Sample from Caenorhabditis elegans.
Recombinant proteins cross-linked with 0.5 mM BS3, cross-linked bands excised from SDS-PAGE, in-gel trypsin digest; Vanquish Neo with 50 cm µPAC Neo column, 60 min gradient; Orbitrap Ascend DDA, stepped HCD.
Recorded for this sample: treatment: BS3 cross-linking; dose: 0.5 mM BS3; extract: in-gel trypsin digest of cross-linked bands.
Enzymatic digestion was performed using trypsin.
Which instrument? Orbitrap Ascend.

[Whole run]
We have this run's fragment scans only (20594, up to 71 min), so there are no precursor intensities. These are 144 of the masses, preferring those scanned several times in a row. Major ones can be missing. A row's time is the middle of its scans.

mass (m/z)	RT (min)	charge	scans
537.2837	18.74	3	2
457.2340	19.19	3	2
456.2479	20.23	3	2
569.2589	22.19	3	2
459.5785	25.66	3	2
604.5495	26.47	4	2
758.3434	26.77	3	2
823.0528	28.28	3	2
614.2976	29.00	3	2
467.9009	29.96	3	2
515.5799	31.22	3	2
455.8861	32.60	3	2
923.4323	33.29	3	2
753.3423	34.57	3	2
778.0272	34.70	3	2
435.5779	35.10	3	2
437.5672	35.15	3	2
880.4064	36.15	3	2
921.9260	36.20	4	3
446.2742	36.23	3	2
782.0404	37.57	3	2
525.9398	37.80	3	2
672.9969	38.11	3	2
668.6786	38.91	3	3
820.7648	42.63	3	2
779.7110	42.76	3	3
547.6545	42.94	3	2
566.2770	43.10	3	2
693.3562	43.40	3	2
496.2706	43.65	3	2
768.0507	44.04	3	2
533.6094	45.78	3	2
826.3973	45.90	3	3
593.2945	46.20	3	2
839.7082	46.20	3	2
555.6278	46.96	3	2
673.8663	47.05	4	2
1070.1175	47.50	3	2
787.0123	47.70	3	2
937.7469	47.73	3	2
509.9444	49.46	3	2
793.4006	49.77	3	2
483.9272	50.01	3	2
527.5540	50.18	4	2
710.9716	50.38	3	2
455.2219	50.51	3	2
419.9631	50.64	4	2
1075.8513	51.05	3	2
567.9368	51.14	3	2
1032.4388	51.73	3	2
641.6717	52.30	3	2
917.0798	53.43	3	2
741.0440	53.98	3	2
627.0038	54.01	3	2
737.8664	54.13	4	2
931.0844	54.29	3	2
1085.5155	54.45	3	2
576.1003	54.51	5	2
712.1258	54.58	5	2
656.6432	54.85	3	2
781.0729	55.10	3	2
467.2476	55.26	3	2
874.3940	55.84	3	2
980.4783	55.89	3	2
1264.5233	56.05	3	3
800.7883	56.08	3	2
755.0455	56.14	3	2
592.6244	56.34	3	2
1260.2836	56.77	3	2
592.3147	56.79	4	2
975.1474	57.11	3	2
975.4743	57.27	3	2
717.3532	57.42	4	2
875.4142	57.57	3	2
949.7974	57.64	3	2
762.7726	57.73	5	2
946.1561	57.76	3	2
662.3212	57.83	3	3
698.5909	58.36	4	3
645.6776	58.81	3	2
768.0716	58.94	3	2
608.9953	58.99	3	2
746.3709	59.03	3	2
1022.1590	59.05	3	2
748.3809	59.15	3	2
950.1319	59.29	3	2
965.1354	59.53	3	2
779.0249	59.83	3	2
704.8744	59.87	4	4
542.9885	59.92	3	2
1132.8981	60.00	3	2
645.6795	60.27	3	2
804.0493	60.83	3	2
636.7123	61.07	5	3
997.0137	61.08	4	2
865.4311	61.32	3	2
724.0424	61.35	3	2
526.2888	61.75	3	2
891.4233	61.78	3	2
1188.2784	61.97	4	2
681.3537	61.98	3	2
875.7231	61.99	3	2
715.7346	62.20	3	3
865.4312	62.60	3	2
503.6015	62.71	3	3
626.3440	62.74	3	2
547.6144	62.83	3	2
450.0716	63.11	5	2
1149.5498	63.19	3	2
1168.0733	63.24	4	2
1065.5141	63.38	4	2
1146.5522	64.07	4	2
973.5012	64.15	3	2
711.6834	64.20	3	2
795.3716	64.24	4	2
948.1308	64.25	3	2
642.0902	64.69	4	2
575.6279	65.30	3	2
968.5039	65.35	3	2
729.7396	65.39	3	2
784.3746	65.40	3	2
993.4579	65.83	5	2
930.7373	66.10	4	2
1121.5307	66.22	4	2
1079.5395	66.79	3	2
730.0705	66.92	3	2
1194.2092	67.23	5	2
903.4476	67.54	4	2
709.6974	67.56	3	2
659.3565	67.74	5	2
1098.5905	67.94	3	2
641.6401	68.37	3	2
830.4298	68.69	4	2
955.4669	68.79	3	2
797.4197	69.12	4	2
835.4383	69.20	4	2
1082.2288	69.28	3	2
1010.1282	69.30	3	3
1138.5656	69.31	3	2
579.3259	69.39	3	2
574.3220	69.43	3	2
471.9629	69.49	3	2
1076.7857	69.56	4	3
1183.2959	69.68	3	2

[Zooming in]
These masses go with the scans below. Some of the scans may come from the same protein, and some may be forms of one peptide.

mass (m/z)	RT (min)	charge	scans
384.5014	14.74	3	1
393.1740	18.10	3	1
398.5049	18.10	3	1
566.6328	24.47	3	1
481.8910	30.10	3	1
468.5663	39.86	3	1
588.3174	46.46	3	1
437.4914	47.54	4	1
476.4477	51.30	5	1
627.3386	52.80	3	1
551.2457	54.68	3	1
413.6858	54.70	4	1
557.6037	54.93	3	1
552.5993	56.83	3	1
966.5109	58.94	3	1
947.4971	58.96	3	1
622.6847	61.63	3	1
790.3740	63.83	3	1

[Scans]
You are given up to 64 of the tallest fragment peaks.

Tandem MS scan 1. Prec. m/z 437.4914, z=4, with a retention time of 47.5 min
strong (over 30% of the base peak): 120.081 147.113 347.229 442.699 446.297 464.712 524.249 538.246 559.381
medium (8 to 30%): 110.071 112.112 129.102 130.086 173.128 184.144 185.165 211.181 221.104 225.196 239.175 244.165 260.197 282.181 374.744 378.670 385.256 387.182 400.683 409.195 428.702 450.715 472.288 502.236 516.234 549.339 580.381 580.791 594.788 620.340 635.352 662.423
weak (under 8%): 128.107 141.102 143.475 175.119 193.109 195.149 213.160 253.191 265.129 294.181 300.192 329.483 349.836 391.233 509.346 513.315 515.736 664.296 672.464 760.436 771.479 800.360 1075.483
Peaks accounted for:
147.113 y1
260.197 y2
347.229 y3
446.297 y4
559.381 y5
672.464 y6
265.129 b2
800.360 b6
400.683 b6++
464.712 b7++
1075.483 b8
538.246 b8++
594.788 b9++
129.102 y1-H2O
130.086 y1-NH3
185.165 int IV-CO
213.160 int IV
282.181 int IVS-H2O
300.192 int IVS
110.071 H immonium
120.081 F immonium
Peptide matches:
1. [Delta:H(2)C(2)]-THFHHNQFIIVSLK [0.80]
From: Mitotic chromosome and X-chromosome-associated protein mix-1 (mix-1, Q09591), if the peptide is right

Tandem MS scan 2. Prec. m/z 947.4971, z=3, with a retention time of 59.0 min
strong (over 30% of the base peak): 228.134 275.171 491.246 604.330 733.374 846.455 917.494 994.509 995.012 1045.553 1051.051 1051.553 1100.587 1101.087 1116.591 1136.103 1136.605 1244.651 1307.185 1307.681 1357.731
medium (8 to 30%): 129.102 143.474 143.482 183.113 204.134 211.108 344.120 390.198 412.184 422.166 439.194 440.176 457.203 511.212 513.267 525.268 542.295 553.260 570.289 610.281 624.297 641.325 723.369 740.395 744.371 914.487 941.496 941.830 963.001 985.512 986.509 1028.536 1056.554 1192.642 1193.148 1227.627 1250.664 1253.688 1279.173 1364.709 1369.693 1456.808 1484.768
Peaks accounted for:
204.134 y2
275.171 y3
390.198 y4
491.246 y5
604.330 y6
733.374 y7
846.455 y8
917.494 y9
1045.553 y10
1116.591 y11
1244.651 y12
1357.731 y13
1456.808 y14
914.487 y17++
994.509 y18++
1051.051 y19++
1100.587 y20++
1136.103 y21++
1192.642 y22++
1307.185 y25++
228.134 b2
457.203 b5
570.289 b6
641.325 b7
740.395 b8
129.102 y1-H2O
1227.627 y12-NH3
985.512 y18-H2O++
211.108 b2-NH3
439.194 b5-H2O
440.176 b5-NH3
553.260 b6-NH3
624.297 b7-NH3
723.369 b8-NH3
542.295 a6
941.496 precursor-H2O+++
941.830 precursor-NH3+++
344.120 int NGGD
995.012 y18++ isotope
1051.553 y19++ isotope
1101.087 y20++ isotope
1136.605 y21++ isotope
1193.148 y22++ isotope
1307.681 y25++ isotope
Peptide matches:
1. LNGGDIAVLC[Carbamidomethyl]QDKVLQAQALELTDAGK [0.99]
From: Mitotic chromosome and X-chromosome-associated protein mix-1 (mix-1, Q09591)

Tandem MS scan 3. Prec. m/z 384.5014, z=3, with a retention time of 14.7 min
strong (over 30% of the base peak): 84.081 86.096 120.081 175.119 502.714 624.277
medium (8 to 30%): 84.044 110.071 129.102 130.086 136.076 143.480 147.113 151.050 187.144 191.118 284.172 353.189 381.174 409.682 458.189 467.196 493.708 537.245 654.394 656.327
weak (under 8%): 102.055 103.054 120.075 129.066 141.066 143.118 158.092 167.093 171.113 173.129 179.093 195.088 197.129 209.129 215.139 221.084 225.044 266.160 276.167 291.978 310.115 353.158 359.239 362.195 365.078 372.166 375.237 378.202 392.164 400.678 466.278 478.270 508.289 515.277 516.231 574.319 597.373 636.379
Peaks accounted for:
175.119 y1
276.167 y2
537.245 y4
624.277 y5
381.174 y6++
409.682 y7++
467.196 y8++
502.714 y9++
158.092 y1-NH3
372.166 y6-H2O++
400.678 y7-H2O++
458.189 y8-H2O++
493.708 y9-H2O++
191.118 a2
167.093 int GH-CO
195.088 int GH
310.115 int DGH
110.071 H immonium
120.081 F immonium
Peptide matches:
1. FADGHSTC[Carbamidomethyl]TR [0.99]
From: Mitotic chromosome and X-chromosome-associated protein mix-1 (mix-1, Q09591)

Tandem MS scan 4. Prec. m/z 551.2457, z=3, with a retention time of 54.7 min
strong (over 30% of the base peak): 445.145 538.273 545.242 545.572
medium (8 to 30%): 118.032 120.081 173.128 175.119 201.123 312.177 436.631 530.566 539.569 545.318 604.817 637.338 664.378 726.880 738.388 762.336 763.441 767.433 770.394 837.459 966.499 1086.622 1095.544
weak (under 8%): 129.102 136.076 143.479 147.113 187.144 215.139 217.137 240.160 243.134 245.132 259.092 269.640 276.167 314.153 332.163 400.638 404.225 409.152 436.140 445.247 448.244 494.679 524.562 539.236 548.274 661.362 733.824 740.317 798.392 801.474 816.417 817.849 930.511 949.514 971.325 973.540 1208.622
Peaks accounted for:
175.119 y1
276.167 y2
404.225 y3
664.378 y5
763.441 y6
733.824 y12++
762.336 y13++
971.325 b9-NH3
545.242 precursor-H2O+++
545.572 precursor-NH3+++
120.081 F immonium
Peptide matches:
1. QGMFSNADVLFQTR and a calcium ion in place of two protons (+37.947 Da), position not fixed by the fragments [0.75]
From: Mitotic chromosome and X-chromosome-associated protein mix-1 (mix-1, Q09591), if the peptide is right

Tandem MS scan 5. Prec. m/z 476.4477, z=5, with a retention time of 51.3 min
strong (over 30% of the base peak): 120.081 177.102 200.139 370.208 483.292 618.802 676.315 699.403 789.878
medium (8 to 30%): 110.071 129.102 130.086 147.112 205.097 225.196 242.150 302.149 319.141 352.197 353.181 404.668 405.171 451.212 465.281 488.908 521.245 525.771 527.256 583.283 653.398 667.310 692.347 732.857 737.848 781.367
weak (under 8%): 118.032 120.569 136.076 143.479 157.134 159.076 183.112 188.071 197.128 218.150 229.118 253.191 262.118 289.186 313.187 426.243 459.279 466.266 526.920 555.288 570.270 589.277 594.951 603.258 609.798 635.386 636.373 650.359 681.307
Peaks accounted for:
147.112 y1
218.150 y2
289.186 y3
426.243 y4
555.288 y5
692.347 y6
525.771 y9++
583.283 y10++
618.802 y11++
676.315 y12++
451.212 y12+++
732.857 y13++
488.908 y13+++
789.878 y14++
526.920 y14+++
594.951 y16+++
242.150 b2
370.208 b3
483.292 b4
653.398 b6
129.102 y1-H2O
130.086 y1-NH3
200.139 y2-H2O
609.798 y11-H2O++
667.310 y12-H2O++
781.367 y14-NH3++
352.197 b3-H2O
353.181 b3-NH3
465.281 b4-H2O
466.266 b4-NH3
635.386 b6-H2O
636.373 b6-NH3
177.102 int GF-CO
205.097 int GF
229.118 int ID
262.118 int FN
319.141 int GFN
110.071 H immonium
120.081 F immonium
527.256 y14+++ isotope
Peptide matches:
1. QLQLLGFNIDADTEKHEHAAK [0.75]

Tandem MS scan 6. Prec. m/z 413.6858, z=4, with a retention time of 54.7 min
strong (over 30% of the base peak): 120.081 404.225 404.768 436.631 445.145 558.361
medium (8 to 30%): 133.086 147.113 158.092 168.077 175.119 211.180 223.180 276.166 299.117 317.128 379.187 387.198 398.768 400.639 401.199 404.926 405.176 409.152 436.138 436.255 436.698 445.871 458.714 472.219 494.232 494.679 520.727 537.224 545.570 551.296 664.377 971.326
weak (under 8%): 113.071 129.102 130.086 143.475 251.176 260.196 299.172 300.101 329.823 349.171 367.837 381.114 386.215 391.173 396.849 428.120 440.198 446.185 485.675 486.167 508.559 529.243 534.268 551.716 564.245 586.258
Peaks accounted for:
175.119 y1
276.166 y2
404.225 y3
551.296 y4
664.377 y5
458.714 y7++
494.232 y8++
317.128 b3
386.215 y3-H2O
387.198 y3-NH3
534.268 y4-NH3
586.258 y10-NH3++
168.077 b2-H2O
299.117 b3-H2O
300.101 b3-NH3
446.185 b4-H2O
971.326 b9-NH3
158.092 a2
120.081 F immonium
Peptide matches:
1. QGMFSNADVLFQTR with a calcium ion in place of two protons (+37.947 Da); the site is not settled [0.90]
From: Mitotic chromosome and X-chromosome-associated protein mix-1 (mix-1, Q09591)

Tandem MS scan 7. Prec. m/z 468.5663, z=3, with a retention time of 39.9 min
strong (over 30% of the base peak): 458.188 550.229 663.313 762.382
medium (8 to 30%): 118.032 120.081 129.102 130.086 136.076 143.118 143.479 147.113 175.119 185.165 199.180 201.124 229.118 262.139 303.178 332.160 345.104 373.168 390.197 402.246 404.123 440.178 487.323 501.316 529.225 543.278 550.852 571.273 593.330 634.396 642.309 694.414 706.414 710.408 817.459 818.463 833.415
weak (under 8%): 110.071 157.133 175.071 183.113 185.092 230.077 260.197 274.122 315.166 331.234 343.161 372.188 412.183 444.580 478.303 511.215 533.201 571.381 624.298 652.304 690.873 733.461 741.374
Peaks accounted for:
147.113 y1
262.139 y2
390.197 y3
550.229 y4
663.313 y5
332.160 y5++
762.382 y6
833.415 y7
229.118 b2
343.161 b4
458.188 b5
571.273 b6
642.309 b7
741.374 b8
129.102 y1-H2O
130.086 y1-NH3
372.188 y3-H2O
373.168 y3-NH3
533.201 y4-NH3
440.178 b5-H2O
624.298 b7-H2O
201.124 a2
315.166 a4
543.278 a6
230.077 int N[Deamidated]GG
274.122 int LC[Carbamidomethyl]
345.104 int N[Deamidated]GGD
404.123 int C[Carbamidomethyl]QD
Peptide matches:
1. LN[Deamidated]GGDIAVLC[Carbamidomethyl]QDK [0.98]
From: Mitotic chromosome and X-chromosome-associated protein mix-1 (mix-1, Q09591)

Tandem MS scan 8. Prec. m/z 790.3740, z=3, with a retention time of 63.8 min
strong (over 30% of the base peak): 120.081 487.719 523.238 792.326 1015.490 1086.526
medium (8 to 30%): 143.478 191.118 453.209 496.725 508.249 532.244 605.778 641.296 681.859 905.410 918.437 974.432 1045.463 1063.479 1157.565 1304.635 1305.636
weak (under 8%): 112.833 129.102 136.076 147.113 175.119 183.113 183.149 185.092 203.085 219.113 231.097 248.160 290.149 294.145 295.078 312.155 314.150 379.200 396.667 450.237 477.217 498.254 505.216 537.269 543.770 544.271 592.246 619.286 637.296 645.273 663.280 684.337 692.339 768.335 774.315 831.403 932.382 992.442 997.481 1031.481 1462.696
Peaks accounted for:
147.113 y1
248.160 y2
379.200 y3
450.237 y4
537.269 y5
684.337 y6
831.403 y7
918.437 y8
1015.490 y9
508.249 y9++
1086.526 y10
543.770 y10++
1157.565 y11
1304.635 y12
1462.696 y14
129.102 y1-H2O
997.481 y9-H2O
185.092 int PS
191.118 int AF-CO
203.085 int AM
219.113 int AF
290.149 int AFA
453.209 int FSAF
498.254 int PLSAE
637.296 int PSFFSA
120.081 F immonium
1305.636 y12 isotope
Peptide matches:
1. MMPLSAEFSAFAAPSFFSAMTK [0.75]

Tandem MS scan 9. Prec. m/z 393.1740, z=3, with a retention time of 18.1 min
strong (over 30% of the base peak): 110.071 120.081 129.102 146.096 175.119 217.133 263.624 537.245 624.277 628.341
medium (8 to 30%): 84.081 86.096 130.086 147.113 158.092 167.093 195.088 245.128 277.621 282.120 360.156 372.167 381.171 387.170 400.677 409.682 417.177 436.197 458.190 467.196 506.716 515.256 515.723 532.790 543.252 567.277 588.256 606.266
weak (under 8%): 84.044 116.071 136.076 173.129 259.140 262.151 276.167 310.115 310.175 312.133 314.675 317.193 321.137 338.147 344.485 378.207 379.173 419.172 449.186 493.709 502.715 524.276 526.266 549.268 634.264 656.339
Against scan 3, the neutral mass is about 26.02 Da heavier. Recurring here: scan 3's y1, y2, y4, y5, y6++, y7++, y8++ and y9++.
Peaks accounted for:
175.119 y1
276.167 y2
436.197 y3
537.245 y4
624.277 y5
381.171 y6++
409.682 y7++
467.196 y8++
502.715 y9++
245.128 b2
360.156 b3
417.177 b4
277.621 b5++
321.137 b6++
158.092 y1-NH3
259.140 y2-NH3
419.172 y3-NH3
606.266 y5-H2O
372.167 y6-H2O++
400.677 y7-H2O++
458.190 y8-H2O++
493.709 y9-H2O++
312.133 b6-H2O++
146.096 a1
217.133 a2
387.170 precursor-H2O+++
167.093 int GH-CO
195.088 int GH
282.120 int GHS
310.115 int DGH
110.071 H immonium
120.081 F immonium
Peptide matches:
1. [Delta:H(2)C(2)]-FADGHSTC[Carbamidomethyl]TR [0.85]
From: Mitotic chromosome and X-chromosome-associated protein mix-1 (mix-1, Q09591)

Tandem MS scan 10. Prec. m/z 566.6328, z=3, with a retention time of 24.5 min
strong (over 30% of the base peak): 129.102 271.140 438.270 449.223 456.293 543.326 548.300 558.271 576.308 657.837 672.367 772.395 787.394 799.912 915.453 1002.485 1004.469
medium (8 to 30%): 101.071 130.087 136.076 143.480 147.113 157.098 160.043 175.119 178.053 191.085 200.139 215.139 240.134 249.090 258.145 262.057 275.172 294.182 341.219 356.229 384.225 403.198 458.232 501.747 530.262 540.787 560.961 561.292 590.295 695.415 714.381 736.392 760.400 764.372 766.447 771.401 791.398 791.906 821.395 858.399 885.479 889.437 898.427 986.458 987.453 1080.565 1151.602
Peaks accounted for:
147.113 y1
341.219 y3
438.270 y4
695.415 y6
766.447 y7
1080.565 y10
540.787 y10++
1151.602 y11
576.308 y11++
657.837 y12++
714.381 y13++
771.401 y14++
799.912 y15++
157.098 b2
271.140 b3
384.225 b4
130.087 y1-NH3
275.172 y5-NH3++
791.398 y15-NH3++
530.262 b5-NH3
986.458 b10-NH3
129.102 a2
356.229 a4
560.961 precursor-NH3+++
240.134 int EK-H2O
258.145 int EK
101.071 Q immonium
136.076 Y immonium
561.292 precursor-NH3+++ isotope
791.906 y15-NH3++ isotope
987.453 b10-NH3 isotope
Peptide matches:
1. VGNLYAGEQAEKPPPK [0.75]

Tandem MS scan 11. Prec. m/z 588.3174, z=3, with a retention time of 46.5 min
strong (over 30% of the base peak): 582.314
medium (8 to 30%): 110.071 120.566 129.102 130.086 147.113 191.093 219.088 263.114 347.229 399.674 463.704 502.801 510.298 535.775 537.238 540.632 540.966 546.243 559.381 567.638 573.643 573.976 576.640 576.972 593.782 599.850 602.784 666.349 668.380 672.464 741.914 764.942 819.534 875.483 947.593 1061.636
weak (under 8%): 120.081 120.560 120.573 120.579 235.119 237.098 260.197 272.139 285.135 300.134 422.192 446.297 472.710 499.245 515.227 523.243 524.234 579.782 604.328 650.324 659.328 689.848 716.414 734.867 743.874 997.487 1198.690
Peaks accounted for:
147.113 y1
260.197 y2
347.229 y3
446.297 y4
559.381 y5
672.464 y6
819.534 y7
947.593 y8
1061.636 y9
1198.690 y10
599.850 y10++
668.380 y11++
741.914 y12++
540.632 y13+++
472.710 b7++
546.243 b8++
602.784 b9++
659.328 b10++
129.102 y1-H2O
130.086 y1-NH3
263.114 b2-H2O
399.674 b6-H2O++
463.704 b7-H2O++
537.238 b8-H2O++
593.782 b9-H2O++
650.324 b10-H2O++
582.314 precursor-H2O+++
285.135 int HF
422.192 int HFH
110.071 H immonium
120.081 F immonium
540.966 y13+++ isotope
Peptide matches:
1. [Acetyl]-THFHHNQFIIVSLK [0.80]
From: Mitotic chromosome and X-chromosome-associated protein mix-1 (mix-1, Q09591), if the peptide is right

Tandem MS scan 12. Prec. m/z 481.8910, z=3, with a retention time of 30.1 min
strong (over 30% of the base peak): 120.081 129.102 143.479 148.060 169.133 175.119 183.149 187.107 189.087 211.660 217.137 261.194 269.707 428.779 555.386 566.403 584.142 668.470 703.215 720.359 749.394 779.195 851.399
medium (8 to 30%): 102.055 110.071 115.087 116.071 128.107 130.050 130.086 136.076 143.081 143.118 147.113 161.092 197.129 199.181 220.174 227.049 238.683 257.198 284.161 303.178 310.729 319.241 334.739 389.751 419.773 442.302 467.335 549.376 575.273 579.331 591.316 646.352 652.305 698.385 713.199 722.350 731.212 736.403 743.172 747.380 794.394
Peaks accounted for:
148.060 y1
779.195 y6
257.198 b2
129.102 b2++
467.335 b4
566.403 b5
575.273 b10++
130.050 y1-H2O
549.376 b5-NH3
102.055 E immonium
120.081 F immonium
Peptide matches:
1. KKPIVVDDDDFE and an aluminium ion in place of three protons (+23.958 Da), position not fixed by the fragments [0.90]
From: Mitotic chromosome and X-chromosome-associated protein mix-1 (mix-1, Q09591)

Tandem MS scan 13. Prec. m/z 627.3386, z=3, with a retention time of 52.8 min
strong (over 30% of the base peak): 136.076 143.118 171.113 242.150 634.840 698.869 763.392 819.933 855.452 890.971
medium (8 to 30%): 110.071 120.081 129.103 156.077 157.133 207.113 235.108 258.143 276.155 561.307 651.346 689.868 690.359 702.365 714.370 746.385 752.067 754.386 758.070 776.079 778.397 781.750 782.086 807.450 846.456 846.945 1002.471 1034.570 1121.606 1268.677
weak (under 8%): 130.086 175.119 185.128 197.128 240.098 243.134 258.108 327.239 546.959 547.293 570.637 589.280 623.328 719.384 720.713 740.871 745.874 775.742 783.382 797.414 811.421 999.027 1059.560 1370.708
Peaks accounted for:
175.119 y1
807.450 y7
1034.570 y9
1121.606 y10
561.307 y10++
1268.677 y11
634.840 y11++
698.869 y12++
763.392 y13++
819.933 y14++
546.959 y14+++
855.452 y15++
570.637 y15+++
890.971 y16++
171.113 b2
242.150 b3
689.868 y12-H2O++
690.359 y12-NH3++
754.386 y13-H2O++
811.421 y14-NH3++
846.456 y15-H2O++
846.945 y15-NH3++
143.118 a2
157.133 int AL-CO
185.128 int AL
207.113 int FS-CO
235.108 int FS
240.098 int EQ-H2O
243.134 int LE
258.108 int EQ
110.071 H immonium
120.081 F immonium
547.293 y14+++ isotope
Peptide matches:
1. VAALEQFSNLGPNKHVR [0.75]

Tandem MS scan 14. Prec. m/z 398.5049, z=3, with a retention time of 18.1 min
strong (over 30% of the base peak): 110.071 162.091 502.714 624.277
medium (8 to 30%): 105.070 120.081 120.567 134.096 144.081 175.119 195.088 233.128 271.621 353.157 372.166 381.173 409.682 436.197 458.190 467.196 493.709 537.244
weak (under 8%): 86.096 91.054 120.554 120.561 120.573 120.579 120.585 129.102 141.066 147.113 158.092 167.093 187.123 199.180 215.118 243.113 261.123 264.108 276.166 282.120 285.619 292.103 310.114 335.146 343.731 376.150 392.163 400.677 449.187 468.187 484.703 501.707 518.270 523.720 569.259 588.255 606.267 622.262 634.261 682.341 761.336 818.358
Compared with scan 3, this peptide measures about 42.01 Da heavier. The peaks in common include that scan's y1, y2, y4, y5, y6++, y7++, y8++ and y9++.
Peaks accounted for:
175.119 y1
276.166 y2
436.197 y3
537.244 y4
624.277 y5
761.336 y6
381.173 y6++
818.358 y7
409.682 y7++
467.196 y8++
502.714 y9++
261.123 b2
376.150 b3
285.619 b5++
158.092 y1-NH3
606.267 y5-H2O
372.166 y6-H2O++
400.677 y7-H2O++
458.190 y8-H2O++
493.709 y9-H2O++
243.113 b2-H2O
162.091 a1
233.128 a2
167.093 int GH-CO
195.088 int GH
264.108 int GHS-H2O
282.120 int GHS
310.114 int DGH
110.071 H immonium
120.081 F immonium
Peptide matches:
1. [Acetyl]-FADGHSTC[Carbamidomethyl]TR [0.85]
From: Mitotic chromosome and X-chromosome-associated protein mix-1 (mix-1, Q09591)

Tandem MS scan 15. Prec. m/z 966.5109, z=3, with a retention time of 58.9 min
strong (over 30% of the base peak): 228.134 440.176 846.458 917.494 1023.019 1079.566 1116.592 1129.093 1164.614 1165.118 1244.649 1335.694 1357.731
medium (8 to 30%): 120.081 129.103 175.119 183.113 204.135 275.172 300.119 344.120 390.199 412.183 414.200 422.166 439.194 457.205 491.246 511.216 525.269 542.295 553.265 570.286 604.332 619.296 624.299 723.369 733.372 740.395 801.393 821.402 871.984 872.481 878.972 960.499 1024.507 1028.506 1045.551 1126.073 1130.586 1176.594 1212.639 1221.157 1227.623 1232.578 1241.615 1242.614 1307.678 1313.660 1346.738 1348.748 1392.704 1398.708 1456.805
Against scan 2, the neutral mass is about 57.04 Da heavier. Shared peaks include that scan's y7, y8, y9, y10, y11, y12, y13 and y14. Moved by the same mass, divided by the ion's charge: scan 2's y18++ to 1023.019, y19++ to 1079.566, y20++ to 1129.093, y21++ to 1164.614, y22++ to 1221.157.
Peaks accounted for:
204.135 y2
275.172 y3
390.199 y4
491.246 y5
604.332 y6
733.372 y7
846.458 y8
917.494 y9
1045.551 y10
1116.592 y11
1244.649 y12
1357.731 y13
1456.805 y14
878.972 y16++
1023.019 y18++
1079.566 y19++
1129.093 y20++
1164.614 y21++
1221.157 y22++
1335.694 y25++
1392.704 y26++
228.134 b2
457.205 b5
570.286 b6
740.395 b8
129.103 y1-H2O
1227.623 y12-NH3
1212.639 y22-NH3++
439.194 b5-H2O
440.176 b5-NH3
553.265 b6-NH3
624.299 b7-NH3
723.369 b8-NH3
542.295 a6
960.499 precursor-H2O+++
344.120 int NGGD
1165.118 y21++ isotope
Peptide matches:
1. LNGGDIAVLC[Carbamidomethyl]QDK[Carbamidomethyl]VLQAQALELTDAGK [0.50]
2. LNGGDIAVLC[Carbamidomethyl]QD[Carbamidomethyl]KVLQAQALELTDAGK [0.20]
Same sequence; the site is what is uncertain.
From: Mitotic chromosome and X-chromosome-associated protein mix-1 (mix-1, Q09591), if the peptide is right

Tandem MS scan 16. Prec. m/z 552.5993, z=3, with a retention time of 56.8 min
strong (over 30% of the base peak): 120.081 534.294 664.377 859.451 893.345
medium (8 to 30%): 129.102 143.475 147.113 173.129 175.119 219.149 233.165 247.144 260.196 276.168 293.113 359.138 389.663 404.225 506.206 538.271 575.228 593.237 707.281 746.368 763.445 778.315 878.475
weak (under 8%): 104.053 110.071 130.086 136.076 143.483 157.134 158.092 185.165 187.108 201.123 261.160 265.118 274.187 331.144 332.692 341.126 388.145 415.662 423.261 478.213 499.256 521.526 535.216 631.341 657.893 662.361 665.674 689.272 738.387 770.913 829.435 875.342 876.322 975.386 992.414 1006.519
Compared with scan 6, this peptide measures about 4.06 Da heavier. Shared peaks include that scan's y1, y2, y3 and y5.
Peaks accounted for:
175.119 y1
276.168 y2
404.225 y3
664.377 y5
332.692 y5++
763.445 y6
878.475 y7
359.138 b3
506.206 b4
593.237 b5
707.281 b6
778.315 b7
893.345 b8
992.414 b9
158.092 y1-NH3
341.126 b3-H2O
575.228 b5-H2O
689.272 b6-H2O
875.342 b8-H2O
876.322 b8-NH3
975.386 b9-NH3
331.144 a3
478.213 a4
233.165 int LF-CO
261.160 int LF
388.145 int SNAD
104.053 M immonium
120.081 F immonium
Peptide matches:
1. [Acetyl]-QGMFSNADVLFQTR [0.85]
From: Mitotic chromosome and X-chromosome-associated protein mix-1 (mix-1, Q09591)

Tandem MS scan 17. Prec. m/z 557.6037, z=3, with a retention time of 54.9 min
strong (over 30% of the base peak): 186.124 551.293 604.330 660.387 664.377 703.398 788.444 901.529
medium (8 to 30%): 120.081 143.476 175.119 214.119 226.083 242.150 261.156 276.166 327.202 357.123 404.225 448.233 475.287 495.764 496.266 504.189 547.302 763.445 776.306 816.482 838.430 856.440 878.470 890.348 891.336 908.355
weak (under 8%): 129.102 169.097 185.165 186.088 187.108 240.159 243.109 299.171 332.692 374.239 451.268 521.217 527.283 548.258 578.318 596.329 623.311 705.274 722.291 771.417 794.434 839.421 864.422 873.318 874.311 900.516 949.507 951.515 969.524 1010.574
Against scan 16, the neutral mass is about 15.01 Da heavier. The peaks in common include that scan's y1, y2, y3, y5, y5++, y6 and y7. Shifted by that mass: scan 16's b4 to 521.217, b6 to 722.291, b8 to 908.355.
Peaks accounted for:
175.119 y1
276.166 y2
404.225 y3
551.293 y4
664.377 y5
332.692 y5++
763.445 y6
878.470 y7
949.507 y8
186.088 b1
243.109 b2
521.217 b4
722.291 b6
908.355 b8
226.083 b2-NH3
357.123 b3-NH3
504.189 b4-NH3
776.306 b7-NH3
890.348 b8-H2O
891.336 b8-NH3
120.081 F immonium
Peptide matches:
1. [Carbamidomethyl]-QGMFSNADVLFQTR [0.55]
From: Mitotic chromosome and X-chromosome-associated protein mix-1 (mix-1, Q09591), if the peptide is right

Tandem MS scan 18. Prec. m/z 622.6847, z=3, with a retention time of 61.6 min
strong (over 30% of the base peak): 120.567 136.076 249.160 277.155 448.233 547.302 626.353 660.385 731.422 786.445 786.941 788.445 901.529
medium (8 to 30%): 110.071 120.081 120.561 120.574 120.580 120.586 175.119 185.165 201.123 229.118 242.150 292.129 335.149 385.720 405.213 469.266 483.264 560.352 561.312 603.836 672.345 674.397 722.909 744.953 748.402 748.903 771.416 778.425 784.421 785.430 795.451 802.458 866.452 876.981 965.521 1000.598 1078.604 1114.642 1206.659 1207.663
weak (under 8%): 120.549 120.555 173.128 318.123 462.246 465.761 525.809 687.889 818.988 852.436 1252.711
Peaks accounted for:
175.119 y1
335.149 y2
448.233 y3
547.302 y4
660.385 y5
788.445 y6
901.529 y7
1000.598 y8
1114.642 y9
626.353 y10++
731.422 y12++
795.451 y13++
876.981 y14++
277.155 b2
405.213 b3
866.452 b7
965.521 b8
483.264 b8++
1078.604 b9
1206.659 b10
603.836 b10++
318.123 y2-NH3
771.416 y6-NH3
722.909 y12-NH3++
786.941 y13-NH3++
249.160 a2
242.150 int LQ
292.129 int YQ
462.246 int PLHN
561.312 int PLHNV
674.397 int PLHNVL
110.071 H immonium
136.076 Y immonium
1207.663 b10 isotope
Peptide matches:
1. IYQPLHNVLQLVIC[Carbamidomethyl]R [0.75]

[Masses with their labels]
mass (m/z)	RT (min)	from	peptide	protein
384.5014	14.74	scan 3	FADGHSTC[Carbamidomethyl]TR	mix-1
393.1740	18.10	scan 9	[Delta:H(2)C(2)]-FADGHSTC[Carbamidomethyl]TR	mix-1
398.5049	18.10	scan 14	[Acetyl]-FADGHSTC[Carbamidomethyl]TR	mix-1
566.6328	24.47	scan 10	VGNLYAGEQAEKPPPK (uncertain)	-
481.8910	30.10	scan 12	KKPIVVDDDDFE + an aluminium ion in place of three protons (+23.958 Da) (site open)	mix-1
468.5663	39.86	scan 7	LN[Deamidated]GGDIAVLC[Carbamidomethyl]QDK	mix-1
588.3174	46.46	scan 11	[Acetyl]-THFHHNQFIIVSLK (uncertain)	mix-1, if the peptide is right
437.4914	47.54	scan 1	[Delta:H(2)C(2)]-THFHHNQFIIVSLK (uncertain)	mix-1, if the peptide is right
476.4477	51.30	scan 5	QLQLLGFNIDADTEKHEHAAK (uncertain)	-
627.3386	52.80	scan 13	VAALEQFSNLGPNKHVR (uncertain)	-
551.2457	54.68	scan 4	QGMFSNADVLFQTR + a calcium ion in place of two protons (+37.947 Da) (site open) (uncertain)	mix-1, if the peptide is right
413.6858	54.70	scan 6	QGMFSNADVLFQTR + a calcium ion in place of two protons (+37.947 Da) (site open)	mix-1
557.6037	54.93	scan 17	[Carbamidomethyl]-QGMFSNADVLFQTR (uncertain)	mix-1, if the peptide is right
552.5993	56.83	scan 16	[Acetyl]-QGMFSNADVLFQTR	mix-1
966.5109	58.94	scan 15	LNGGDIAVLC[Carbamidomethyl]QDK[Carbamidomethyl]VLQAQALELTDAGK (uncertain)	mix-1, if the peptide is right
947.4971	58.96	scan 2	LNGGDIAVLC[Carbamidomethyl]QDKVLQAQALELTDAGK	mix-1
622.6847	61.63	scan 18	IYQPLHNVLQLVIC[Carbamidomethyl]R (uncertain)	-
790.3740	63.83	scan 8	MMPLSAEFSAFAAPSFFSAMTK (uncertain)	-

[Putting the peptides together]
- Scans 2, 3, 6, 7, 9, 12, 14 and 16: 5 peptides of Mitotic chromosome and X-chromosome-associated protein mix-1 (mix-1, Q09591). These scans cover residues 1162-1212 and 1233-1244 of its 1244 residues. Scans 1, 4, 11, 15 and 17 may belong here too.